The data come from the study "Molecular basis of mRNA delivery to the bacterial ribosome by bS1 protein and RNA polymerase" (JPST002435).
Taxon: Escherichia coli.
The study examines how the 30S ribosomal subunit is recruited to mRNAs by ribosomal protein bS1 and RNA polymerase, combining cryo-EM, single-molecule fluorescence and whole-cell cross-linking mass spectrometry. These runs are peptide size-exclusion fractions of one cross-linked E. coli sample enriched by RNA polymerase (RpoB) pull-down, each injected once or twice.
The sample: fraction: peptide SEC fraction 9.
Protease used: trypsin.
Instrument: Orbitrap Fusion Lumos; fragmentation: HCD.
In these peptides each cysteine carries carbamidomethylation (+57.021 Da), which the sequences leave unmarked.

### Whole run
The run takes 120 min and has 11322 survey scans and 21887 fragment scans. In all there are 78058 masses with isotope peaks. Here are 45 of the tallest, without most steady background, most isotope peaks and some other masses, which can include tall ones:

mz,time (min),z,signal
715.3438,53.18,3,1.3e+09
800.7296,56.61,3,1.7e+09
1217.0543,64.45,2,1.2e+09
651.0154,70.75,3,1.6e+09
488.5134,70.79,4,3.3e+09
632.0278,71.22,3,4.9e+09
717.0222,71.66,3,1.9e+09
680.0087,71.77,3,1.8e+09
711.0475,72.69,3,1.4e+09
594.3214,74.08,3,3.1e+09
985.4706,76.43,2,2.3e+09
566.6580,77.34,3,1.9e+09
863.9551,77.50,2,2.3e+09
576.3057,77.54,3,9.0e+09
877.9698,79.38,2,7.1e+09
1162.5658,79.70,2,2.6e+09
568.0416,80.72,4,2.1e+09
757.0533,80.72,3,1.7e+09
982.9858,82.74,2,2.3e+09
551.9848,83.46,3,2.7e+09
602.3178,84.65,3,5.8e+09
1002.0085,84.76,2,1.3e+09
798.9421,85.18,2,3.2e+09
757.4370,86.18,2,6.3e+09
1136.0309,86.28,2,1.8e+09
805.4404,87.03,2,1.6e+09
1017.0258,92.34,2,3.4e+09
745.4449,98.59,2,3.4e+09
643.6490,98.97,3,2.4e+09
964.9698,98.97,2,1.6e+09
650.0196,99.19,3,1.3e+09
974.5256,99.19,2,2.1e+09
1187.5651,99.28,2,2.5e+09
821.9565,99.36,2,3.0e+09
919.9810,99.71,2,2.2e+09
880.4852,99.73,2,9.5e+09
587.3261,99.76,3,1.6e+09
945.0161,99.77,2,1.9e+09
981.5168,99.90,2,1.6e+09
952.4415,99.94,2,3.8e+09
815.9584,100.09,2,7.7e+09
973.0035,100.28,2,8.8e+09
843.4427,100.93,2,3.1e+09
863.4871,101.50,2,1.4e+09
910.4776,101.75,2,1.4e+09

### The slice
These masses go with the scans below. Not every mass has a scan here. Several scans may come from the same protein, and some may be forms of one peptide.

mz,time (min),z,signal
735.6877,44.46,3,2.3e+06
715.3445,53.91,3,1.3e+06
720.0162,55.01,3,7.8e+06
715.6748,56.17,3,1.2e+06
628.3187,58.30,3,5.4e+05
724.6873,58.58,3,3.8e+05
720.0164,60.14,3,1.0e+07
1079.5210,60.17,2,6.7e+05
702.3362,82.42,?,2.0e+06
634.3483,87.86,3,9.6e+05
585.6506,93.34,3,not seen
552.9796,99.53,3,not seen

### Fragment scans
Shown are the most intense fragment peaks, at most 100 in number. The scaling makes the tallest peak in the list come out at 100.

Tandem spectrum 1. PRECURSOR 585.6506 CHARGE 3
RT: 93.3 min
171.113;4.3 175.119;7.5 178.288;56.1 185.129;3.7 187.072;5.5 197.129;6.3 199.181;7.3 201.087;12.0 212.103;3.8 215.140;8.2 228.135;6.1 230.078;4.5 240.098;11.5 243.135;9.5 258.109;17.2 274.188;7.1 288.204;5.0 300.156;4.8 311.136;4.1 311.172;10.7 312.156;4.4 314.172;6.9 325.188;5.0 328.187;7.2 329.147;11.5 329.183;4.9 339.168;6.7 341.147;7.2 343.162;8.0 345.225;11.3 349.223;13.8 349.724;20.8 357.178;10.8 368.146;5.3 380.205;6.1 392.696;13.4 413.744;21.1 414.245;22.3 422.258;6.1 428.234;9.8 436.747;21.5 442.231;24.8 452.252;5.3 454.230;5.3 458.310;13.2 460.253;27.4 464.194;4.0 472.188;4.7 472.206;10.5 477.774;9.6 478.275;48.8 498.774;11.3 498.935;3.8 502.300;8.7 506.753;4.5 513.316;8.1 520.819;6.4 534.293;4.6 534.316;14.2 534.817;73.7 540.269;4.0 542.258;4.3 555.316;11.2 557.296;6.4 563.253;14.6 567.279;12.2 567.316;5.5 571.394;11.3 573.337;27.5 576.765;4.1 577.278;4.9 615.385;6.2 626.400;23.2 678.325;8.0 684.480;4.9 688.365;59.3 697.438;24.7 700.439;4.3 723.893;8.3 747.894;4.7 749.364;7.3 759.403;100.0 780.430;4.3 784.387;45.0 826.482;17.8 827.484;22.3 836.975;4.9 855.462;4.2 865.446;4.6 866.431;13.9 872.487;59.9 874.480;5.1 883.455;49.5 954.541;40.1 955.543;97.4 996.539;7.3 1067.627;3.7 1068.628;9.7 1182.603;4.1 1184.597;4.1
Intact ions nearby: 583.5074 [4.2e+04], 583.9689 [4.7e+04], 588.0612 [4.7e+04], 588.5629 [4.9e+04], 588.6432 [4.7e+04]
Peak assignments:
y1	175.12
a2	215.14
b2	243.14
y2	274.19
int. IAD	300.16
int. EAQ-H2O	311.14
b3	314.17
int. DVI	328.19
int. EAQ	329.15
int. LND	343.16
y3	345.23
y7++	380.21
y8-NH3++	428.23
y8++	436.75
b4	442.23
y4	460.25
b5	555.32
y5	573.34
y6	688.37
y7	759.40
b7	784.39
y8-NH3	855.46
b8-H2O	865.45
b8-NH3	866.43
y8	872.49
b8	883.46
b9	996.54
b11	1182.60
Proposed peptides:
- IEAQLNDVIADLDAVR	very high
Source protein: tRNA modification GTPase MnmE (mnmE, Q8XB41)

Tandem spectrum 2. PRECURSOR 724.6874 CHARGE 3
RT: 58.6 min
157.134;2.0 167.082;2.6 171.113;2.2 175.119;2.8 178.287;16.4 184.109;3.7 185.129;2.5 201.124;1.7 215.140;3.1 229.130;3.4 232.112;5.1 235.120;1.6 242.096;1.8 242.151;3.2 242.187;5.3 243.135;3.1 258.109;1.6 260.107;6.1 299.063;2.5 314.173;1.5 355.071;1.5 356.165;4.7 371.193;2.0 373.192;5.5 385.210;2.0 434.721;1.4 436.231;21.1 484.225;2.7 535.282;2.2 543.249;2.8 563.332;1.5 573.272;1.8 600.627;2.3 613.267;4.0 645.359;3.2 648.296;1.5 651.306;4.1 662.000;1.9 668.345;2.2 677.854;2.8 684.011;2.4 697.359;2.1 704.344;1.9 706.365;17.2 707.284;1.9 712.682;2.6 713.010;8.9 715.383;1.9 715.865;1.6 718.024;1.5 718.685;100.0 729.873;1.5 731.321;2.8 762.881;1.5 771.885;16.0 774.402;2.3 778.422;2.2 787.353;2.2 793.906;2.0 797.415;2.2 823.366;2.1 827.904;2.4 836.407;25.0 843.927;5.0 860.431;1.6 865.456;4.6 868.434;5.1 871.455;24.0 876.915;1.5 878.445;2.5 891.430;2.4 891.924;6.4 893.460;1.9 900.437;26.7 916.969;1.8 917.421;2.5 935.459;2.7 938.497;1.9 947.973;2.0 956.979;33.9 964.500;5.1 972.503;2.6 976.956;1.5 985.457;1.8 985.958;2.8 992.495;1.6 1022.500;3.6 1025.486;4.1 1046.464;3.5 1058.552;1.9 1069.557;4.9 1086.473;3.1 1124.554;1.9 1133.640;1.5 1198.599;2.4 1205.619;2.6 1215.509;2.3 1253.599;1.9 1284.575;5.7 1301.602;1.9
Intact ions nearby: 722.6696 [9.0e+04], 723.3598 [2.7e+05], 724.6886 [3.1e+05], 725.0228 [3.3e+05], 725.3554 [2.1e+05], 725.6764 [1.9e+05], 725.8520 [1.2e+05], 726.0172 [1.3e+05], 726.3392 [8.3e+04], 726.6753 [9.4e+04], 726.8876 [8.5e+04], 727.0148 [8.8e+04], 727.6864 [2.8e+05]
Peak assignments:
int. LA-CO	157.13
y1	175.12
int. LA	185.13
a2	232.11
b2-H2O	242.10
int. LQ	242.15
int. QE	258.11
b2	260.11
b3-NH3	356.17
int. LQE	371.19
b3	373.19
y7++	436.23
b4-NH3	484.23
y9++	535.28
b9-H2O++	543.25
y15+++	600.63
b5-NH3	613.27
y5	645.36
b11++	651.31
y11++	677.85
y12-H2O++	697.36
y12++	706.37
p-H2O+++	718.69
y13-H2O++	762.88
y13++	771.89
y6	774.40
y14++	836.41
y7	871.46
y15-H2O++	891.43
y15-NH3++	891.92
y15++	900.44
y16-H2O++	947.97
y16++	956.98
y8	972.50
y17++	1022.50
y9	1069.56
b9-NH3	1086.47
y10	1198.60
b11-NH3	1284.58
b11	1301.60
Proposed peptides:
- QMLQEMGREPTPEE[+14.0157]LAE[+14.0157]R	moderate
- QMLQEMGREPTPE[+14.0157]ELAE[+14.0157]R	very low
- QMLQEMGREPTPE[+14.0157]E[+14.0157]LAER	very low
Source protein: RNA polymerase sigma factor RpoD (rpoD, P00579)

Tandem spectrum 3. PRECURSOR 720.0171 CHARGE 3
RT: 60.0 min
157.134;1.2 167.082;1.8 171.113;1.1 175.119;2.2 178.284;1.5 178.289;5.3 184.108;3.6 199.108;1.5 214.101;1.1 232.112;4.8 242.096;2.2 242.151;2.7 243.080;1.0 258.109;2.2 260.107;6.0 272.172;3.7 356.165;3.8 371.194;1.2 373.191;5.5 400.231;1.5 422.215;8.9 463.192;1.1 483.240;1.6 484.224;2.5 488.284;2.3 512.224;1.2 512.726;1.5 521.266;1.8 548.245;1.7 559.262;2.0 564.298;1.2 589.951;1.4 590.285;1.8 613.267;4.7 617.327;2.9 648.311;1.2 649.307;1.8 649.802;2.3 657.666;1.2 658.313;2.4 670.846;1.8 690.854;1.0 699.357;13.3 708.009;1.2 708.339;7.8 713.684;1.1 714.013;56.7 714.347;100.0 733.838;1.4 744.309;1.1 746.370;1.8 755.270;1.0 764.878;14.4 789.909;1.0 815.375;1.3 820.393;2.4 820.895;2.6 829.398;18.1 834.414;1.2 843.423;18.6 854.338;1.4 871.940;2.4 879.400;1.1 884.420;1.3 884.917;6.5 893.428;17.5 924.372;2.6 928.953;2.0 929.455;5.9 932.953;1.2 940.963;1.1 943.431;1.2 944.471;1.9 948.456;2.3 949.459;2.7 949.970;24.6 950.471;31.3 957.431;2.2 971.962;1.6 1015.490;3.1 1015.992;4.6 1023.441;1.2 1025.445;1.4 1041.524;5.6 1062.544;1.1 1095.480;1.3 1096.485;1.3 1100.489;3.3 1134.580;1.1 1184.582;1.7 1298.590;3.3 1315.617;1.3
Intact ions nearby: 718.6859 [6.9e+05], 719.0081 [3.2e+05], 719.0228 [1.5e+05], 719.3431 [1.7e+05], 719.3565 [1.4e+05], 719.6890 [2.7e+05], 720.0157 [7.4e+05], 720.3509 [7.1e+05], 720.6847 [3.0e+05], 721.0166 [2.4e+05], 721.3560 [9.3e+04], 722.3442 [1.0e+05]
Peak assignments:
int. PT-CO	171.11
y1	175.12
int. PT	199.11
a2	232.11
b2-H2O	242.10
int. LQ	242.15
b2-NH3	243.08
int. QE	258.11
b2	260.11
b3-NH3	356.17
int. LQE	371.19
b3	373.19
y7++	422.22
b4-H2O	483.24
b4-NH3	484.22
y4	488.28
y9++	521.27
b9++	559.26
b5-NH3	613.27
y5	617.33
b11-H2O++	649.31
b11-NH3++	649.80
b11++	658.31
y11++	670.85
y12++	699.36
p-H2O+++	714.01
p-NH3+++	714.35
b6-NH3	744.31
y6	746.37
y13++	764.88
y14-H2O++	820.39
y14-H2O++ isotope	820.90
y14++	829.40
y7	843.42
y15-H2O++	884.42
y15-NH3++	884.92
y15++	893.43
y16-H2O++	940.96
y8	944.47
y16++	949.97
y16++ isotope	950.47
b8-NH3	957.43
y17++	1015.49
y17++ isotope	1015.99
y9	1041.52
b9-NH3	1100.49
y10	1184.58
b11-NH3	1298.59
b11	1315.62
Proposed peptides:
- QMLQEMGRE[+14.0157]PTPEELAER	high
Source protein: RNA polymerase sigma factor RpoD (rpoD, P00579)

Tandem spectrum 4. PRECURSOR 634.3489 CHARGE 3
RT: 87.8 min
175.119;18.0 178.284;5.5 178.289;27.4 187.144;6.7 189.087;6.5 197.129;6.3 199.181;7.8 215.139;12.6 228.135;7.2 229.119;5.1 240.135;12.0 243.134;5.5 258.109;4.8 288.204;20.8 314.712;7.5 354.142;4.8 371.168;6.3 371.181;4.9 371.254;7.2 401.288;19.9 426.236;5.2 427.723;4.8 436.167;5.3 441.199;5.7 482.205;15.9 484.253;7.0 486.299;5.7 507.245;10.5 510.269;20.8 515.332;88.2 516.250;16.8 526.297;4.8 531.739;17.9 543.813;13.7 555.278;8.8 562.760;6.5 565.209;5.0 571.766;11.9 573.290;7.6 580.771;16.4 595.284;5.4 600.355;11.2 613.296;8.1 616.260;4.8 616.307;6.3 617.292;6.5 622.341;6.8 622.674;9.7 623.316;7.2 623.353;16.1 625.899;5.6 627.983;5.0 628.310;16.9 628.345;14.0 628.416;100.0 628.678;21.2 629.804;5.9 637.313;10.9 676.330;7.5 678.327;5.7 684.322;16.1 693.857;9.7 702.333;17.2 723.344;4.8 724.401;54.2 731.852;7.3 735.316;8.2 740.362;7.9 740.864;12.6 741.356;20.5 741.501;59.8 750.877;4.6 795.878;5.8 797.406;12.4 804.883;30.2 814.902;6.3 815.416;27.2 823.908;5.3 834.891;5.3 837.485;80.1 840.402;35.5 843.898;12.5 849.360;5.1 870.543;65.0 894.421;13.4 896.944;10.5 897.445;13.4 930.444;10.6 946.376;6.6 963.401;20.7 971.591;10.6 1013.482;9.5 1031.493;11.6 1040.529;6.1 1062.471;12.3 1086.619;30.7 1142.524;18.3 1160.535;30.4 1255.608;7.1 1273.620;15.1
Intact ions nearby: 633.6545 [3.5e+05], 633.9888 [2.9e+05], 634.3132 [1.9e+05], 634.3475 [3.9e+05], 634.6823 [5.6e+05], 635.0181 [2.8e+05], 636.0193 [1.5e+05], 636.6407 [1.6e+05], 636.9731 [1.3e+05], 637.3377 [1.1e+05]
Peak assignments:
y1	175.12
int. EL-CO	215.14
int. LN	228.14
int. VE	229.12
b2-H2O	240.14
int. EL	243.13
y2	288.20
y5++	314.71
y6++	371.25
y3	401.29
b4-H2O	426.24
y8++	486.30
b9-H2O++	507.25
y4	515.33
b9++	516.25
y9++	543.81
b5-H2O	555.28
b10-H2O++	571.77
b5	573.29
b10++	580.77
y10++	600.36
b11-H2O++	628.31
p-H2O+++	628.35
y5	628.42
p-NH3+++	628.68
b11++	637.31
b6-H2O	684.32
b12++	693.86
b6	702.33
y6	741.50
b13++	750.88
b7-H2O	797.41
b7	815.42
y7	870.54
b8	930.44
y8	971.59
b9-H2O	1013.48
b9	1031.49
y9	1086.62
b10-H2O	1142.52
b10	1160.54
b11-H2O	1255.61
b11	1273.62
Proposed peptides:
- EKSVEELN[+0.9840]TELLNLLR	very high
Source protein: Large ribosomal subunit protein uL29 (rpmC, P0A7M8)

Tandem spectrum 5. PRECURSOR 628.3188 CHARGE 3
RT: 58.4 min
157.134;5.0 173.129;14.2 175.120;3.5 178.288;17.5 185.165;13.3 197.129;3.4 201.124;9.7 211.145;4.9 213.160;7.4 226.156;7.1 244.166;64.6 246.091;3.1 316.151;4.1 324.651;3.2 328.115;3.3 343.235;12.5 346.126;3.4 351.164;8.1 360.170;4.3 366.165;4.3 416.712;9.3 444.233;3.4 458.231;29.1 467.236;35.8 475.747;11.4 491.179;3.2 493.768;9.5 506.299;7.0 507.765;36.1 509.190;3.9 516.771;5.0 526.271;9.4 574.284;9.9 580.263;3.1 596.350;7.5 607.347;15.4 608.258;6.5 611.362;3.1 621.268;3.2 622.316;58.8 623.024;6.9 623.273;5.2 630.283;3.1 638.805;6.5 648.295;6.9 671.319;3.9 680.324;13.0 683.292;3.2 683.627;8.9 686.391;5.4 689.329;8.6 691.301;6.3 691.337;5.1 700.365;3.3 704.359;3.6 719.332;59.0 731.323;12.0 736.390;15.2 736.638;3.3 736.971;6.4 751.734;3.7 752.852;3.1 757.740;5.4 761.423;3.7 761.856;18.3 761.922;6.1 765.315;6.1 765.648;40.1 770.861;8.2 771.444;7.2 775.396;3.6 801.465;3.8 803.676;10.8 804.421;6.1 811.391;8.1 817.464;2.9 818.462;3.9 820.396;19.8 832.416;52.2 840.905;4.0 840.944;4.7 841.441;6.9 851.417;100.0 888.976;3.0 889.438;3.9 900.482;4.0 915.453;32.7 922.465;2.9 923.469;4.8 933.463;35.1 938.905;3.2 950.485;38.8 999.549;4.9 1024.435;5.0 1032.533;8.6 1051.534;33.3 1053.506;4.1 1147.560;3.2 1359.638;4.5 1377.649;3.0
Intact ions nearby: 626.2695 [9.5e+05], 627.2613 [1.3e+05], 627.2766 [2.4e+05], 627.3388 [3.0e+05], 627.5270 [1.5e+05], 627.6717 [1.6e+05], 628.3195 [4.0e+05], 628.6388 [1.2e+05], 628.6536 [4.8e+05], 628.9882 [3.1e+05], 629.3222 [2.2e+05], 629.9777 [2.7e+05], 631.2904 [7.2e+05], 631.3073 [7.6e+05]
Peak assignments: -
Proposed peptides: unassigned

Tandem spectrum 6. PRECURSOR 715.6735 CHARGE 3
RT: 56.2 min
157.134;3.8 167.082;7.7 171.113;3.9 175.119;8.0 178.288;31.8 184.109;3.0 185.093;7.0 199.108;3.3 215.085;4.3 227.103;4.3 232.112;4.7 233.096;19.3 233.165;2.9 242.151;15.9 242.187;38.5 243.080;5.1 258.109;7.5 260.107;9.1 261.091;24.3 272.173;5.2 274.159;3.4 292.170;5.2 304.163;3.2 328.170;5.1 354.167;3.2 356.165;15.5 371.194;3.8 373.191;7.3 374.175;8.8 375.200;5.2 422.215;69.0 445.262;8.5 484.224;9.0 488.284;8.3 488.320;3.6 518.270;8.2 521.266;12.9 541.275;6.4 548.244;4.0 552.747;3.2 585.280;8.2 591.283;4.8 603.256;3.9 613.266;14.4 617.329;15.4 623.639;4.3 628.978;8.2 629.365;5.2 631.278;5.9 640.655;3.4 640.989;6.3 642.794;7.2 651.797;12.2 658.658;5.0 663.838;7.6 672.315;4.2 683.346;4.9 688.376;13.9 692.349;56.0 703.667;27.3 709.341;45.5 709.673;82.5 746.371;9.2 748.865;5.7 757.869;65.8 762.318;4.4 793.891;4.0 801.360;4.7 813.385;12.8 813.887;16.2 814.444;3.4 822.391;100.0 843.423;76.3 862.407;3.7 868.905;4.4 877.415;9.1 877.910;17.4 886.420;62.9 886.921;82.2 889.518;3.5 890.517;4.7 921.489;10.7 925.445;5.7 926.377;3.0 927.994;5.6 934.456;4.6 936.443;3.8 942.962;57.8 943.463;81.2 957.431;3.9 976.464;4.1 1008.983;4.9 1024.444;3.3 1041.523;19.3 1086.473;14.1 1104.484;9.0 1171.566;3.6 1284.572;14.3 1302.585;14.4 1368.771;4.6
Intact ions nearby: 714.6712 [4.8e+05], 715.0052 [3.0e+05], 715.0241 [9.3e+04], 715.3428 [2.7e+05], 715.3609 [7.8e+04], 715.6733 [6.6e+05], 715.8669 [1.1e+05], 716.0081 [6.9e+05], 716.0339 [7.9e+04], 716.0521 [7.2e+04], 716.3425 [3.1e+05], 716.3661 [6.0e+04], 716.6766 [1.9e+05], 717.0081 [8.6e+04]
Compared with scan 3, the neutral mass is about 13.03 Da lighter. The peaks in common include that scan's y1, y4, y5, y6, y7, y7++, y9 and y9++. Shifted by that mass, divided by the ion's charge: that scan's b9++ to 552.75, b11 to 1302.59, b11++ to 651.80.
Peak assignments:
int. PT-CO	171.11
y1	175.12
int. PT	199.11
int. EP	227.10
a2	233.10
int. LQ	242.15
b2-H2O	243.08
int. QE	258.11
b2	261.09
y2	304.16
b3-H2O	356.17
int. LQE	371.19
int. MLQ	373.19
b3	374.18
y3	375.20
y7++	422.22
b4-H2O	484.22
y4	488.28
y9++	521.27
b9++	552.75
y15+++	591.28
b5-H2O	613.27
y5	617.33
y16+++	628.98
b5	631.28
b11-H2O++	642.79
b11++	651.80
y11++	663.84
y12-H2O++	683.35
y12++	692.35
p-H2O+++	709.67
y6	746.37
y13-H2O++	748.87
y13++	757.87
b6	762.32
y14-H2O++	813.39
y14-H2O++ isotope	813.89
y14++	822.39
y7	843.42
y15-H2O++	877.42
y15-NH3++	877.91
y15++	886.42
y15++ isotope	886.92
y16-NH3++	934.46
y16++	942.96
y16++ isotope	943.46
b8-H2O	957.43
y9	1041.52
b9-H2O	1086.47
b9	1104.48
b11-H2O	1284.57
b11	1302.59
Proposed peptides:
- Q[+0.9840]MLQEMGREPTPEELAER	very high
Source protein: RNA polymerase sigma factor RpoD (rpoD, P00579)

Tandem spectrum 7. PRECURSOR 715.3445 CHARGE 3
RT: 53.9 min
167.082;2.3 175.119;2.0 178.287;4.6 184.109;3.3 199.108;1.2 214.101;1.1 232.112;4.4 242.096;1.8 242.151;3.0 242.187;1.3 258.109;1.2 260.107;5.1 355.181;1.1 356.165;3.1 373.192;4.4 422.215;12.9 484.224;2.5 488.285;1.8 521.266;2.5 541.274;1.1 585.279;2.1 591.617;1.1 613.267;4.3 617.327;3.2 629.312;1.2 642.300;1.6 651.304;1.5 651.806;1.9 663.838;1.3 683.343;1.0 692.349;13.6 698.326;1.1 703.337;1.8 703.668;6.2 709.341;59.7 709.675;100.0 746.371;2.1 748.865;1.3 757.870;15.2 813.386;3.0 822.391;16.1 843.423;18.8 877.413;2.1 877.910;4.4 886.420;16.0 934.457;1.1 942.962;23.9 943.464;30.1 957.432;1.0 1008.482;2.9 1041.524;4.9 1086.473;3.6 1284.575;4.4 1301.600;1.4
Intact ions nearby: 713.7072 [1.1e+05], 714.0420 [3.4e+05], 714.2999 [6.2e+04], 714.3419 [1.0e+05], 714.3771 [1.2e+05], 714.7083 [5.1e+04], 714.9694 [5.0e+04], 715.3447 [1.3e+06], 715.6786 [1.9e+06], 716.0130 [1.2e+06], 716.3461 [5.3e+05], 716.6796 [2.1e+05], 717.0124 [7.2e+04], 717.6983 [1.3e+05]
Relative to scan 6, the neutral mass is about 0.99 Da lighter. Recurring here: that scan's y9, y9++, y11++, y12++, y13++, y14++, y15++ and y16++. Shifted by that mass, divided by the ion's charge: that scan's b2 to 260.11, b3 to 373.19, b11 to 1301.60, b11++ to 651.30.
Peak assignments:
y1	175.12
int. PT	199.11
a2	232.11
b2-H2O	242.10
int. LQ	242.15
int. QE	258.11
b2	260.11
b3-H2O	355.18
b3-NH3	356.17
b3	373.19
y7++	422.22
b4-NH3	484.22
y4	488.29
y9++	521.27
b5-NH3	613.27
y5	617.33
b11-H2O++	642.30
b11++	651.30
b11++ isotope	651.81
y11++	663.84
y12-H2O++	683.34
y12++	692.35
p-H2O+++	709.34
p-NH3+++	709.68
y6	746.37
y13-H2O++	748.87
y13++	757.87
y14-H2O++	813.39
y14++	822.39
y7	843.42
y15-H2O++	877.41
y15-NH3++	877.91
y15++	886.42
y16-NH3++	934.46
y16++	942.96
y16++ isotope	943.46
b8-NH3	957.43
y17++	1008.48
y9	1041.52
b9-NH3	1086.47
b11-NH3	1284.58
b11	1301.60
Proposed peptides:
- QMLQEMGREPTPEELAER	very high
Source protein: RNA polymerase sigma factor RpoD (rpoD, P00579)

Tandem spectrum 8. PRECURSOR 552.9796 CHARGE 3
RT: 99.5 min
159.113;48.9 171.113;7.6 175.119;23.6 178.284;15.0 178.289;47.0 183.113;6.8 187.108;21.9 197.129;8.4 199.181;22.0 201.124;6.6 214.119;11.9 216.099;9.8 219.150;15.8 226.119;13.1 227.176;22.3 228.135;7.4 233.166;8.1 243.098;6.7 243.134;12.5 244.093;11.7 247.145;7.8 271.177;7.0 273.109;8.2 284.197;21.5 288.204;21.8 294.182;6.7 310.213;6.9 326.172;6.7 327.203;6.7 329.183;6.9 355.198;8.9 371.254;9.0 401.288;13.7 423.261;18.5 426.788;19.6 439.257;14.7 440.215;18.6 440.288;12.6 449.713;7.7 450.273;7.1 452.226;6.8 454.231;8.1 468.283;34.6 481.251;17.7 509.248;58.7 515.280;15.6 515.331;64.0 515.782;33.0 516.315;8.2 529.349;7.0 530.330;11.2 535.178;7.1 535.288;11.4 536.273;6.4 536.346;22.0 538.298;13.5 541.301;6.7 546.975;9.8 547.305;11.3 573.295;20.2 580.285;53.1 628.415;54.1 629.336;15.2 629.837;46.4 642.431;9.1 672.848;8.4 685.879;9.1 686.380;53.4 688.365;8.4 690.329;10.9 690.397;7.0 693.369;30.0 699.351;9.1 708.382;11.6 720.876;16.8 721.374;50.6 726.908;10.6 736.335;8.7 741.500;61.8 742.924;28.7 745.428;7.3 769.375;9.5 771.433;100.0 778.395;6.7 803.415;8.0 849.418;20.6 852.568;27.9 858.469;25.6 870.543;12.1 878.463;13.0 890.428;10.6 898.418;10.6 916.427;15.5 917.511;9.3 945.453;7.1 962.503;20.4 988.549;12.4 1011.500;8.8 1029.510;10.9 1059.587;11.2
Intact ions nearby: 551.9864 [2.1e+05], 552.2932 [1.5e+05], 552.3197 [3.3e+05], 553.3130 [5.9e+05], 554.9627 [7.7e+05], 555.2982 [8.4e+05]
Peak assignments:
a2	159.11
y1	175.12
b2	187.11
y2-NH3	271.18
y2	288.20
int. LNT	329.18
y6++	371.25
y3	401.29
y4	515.33
p-H2O+++	546.98
p-NH3+++	547.31
y5	628.42
y12-H2O++	726.91
y6	741.50
b7-H2O	769.38
y7	870.54
b8-H2O	898.42
b8	916.43
b9-H2O	1011.50
b9	1029.51
Proposed peptides:
- SVE[+14.0157]ELNTELLNLLR	low
- SVEE[+14.0157]LNTELLNLLR	low
Source protein: Large ribosomal subunit protein uL29 (rpmC, P0A7M8)

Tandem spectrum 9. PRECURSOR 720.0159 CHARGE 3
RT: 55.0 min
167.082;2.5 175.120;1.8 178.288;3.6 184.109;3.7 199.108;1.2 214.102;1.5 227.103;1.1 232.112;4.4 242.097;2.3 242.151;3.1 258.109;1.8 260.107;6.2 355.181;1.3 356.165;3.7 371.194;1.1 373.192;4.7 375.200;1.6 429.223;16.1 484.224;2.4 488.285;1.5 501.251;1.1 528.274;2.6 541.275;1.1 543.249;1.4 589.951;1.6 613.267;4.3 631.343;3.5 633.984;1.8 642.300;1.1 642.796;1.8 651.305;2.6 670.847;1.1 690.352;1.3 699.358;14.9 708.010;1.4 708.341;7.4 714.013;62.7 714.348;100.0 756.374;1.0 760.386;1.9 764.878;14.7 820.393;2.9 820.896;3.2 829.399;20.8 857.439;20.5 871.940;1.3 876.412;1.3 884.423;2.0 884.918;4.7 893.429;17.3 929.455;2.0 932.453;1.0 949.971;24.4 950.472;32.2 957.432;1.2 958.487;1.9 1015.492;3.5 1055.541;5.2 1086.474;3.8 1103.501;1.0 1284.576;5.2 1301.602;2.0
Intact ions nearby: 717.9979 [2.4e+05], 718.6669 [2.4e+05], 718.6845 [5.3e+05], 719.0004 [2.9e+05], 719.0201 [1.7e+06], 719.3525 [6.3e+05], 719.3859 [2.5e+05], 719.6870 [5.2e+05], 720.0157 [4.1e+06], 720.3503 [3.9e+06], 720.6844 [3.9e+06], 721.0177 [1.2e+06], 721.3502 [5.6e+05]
The same precursor as scan 3, but 5 min earlier. A modification may sit on another residue here, which would move the fragments between the two sites. Recurring here: that scan's y4, y11++, y12++, y13++, y14++, y15++, y16++ and y17++.
Peak assignments:
y1	175.12
int. PT	199.11
int. EP	227.10
a2	232.11
b2-H2O	242.10
int. LQ	242.15
int. QE	258.11
b2	260.11
b3-H2O	355.18
b3-NH3	356.17
int. LQE	371.19
b3	373.19
y3	375.20
y7++	429.22
b4-NH3	484.22
y4	488.29
b4	501.25
y9++	528.27
b9-H2O++	543.25
b5-NH3	613.27
y5	631.34
b11-H2O++	642.30
b11-NH3++	642.80
b11++	651.31
y11++	670.85
y12-H2O++	690.35
y12++	699.36
p-H2O+++	714.01
p-NH3+++	714.35
y6	760.39
y13++	764.88
y14-H2O++	820.39
y14-H2O++ isotope	820.90
y14++	829.40
y7	857.44
y15-H2O++	884.42
y15-NH3++	884.92
y15++	893.43
y16++	949.97
y16++ isotope	950.47
b8-NH3	957.43
y8	958.49
y17++	1015.49
y9	1055.54
b9-NH3	1086.47
b9	1103.50
b11-NH3	1284.58
b11	1301.60
Proposed peptides:
- QMLQEMGREPTPEE[+14.0157]LAER	high
Source protein: RNA polymerase sigma factor RpoD (rpoD, P00579)

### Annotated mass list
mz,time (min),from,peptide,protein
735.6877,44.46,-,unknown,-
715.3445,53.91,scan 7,QMLQEMGREPTPEELAER,rpoD
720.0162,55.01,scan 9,QMLQEMGREPTPEE[+14.0157]LAER,rpoD
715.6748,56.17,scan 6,Q[+0.9840]MLQEMGREPTPEELAER,rpoD
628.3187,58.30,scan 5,unknown,-
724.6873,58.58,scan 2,QMLQEMGREPTPEE[+14.0157]LAE[+14.0157]R (site uncertain),rpoD
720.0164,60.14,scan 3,QMLQEMGRE[+14.0157]PTPEELAER,rpoD
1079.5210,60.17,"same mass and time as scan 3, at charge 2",QMLQEMGRE[+14.0157]PTPEELAER,rpoD
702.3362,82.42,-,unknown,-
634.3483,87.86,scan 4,EKSVEELN[+0.9840]TELLNLLR,rpmC
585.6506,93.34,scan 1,IEAQLNDVIADLDAVR,mnmE
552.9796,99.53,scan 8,SVE[+14.0157]ELNTELLNLLR (site uncertain),rpmC

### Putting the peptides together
- Scans 4 and 8: 2 peptides of Large ribosomal subunit protein uL29 (rpmC, P0A7M8). These scans cover residues 8-23 of its 63 residues.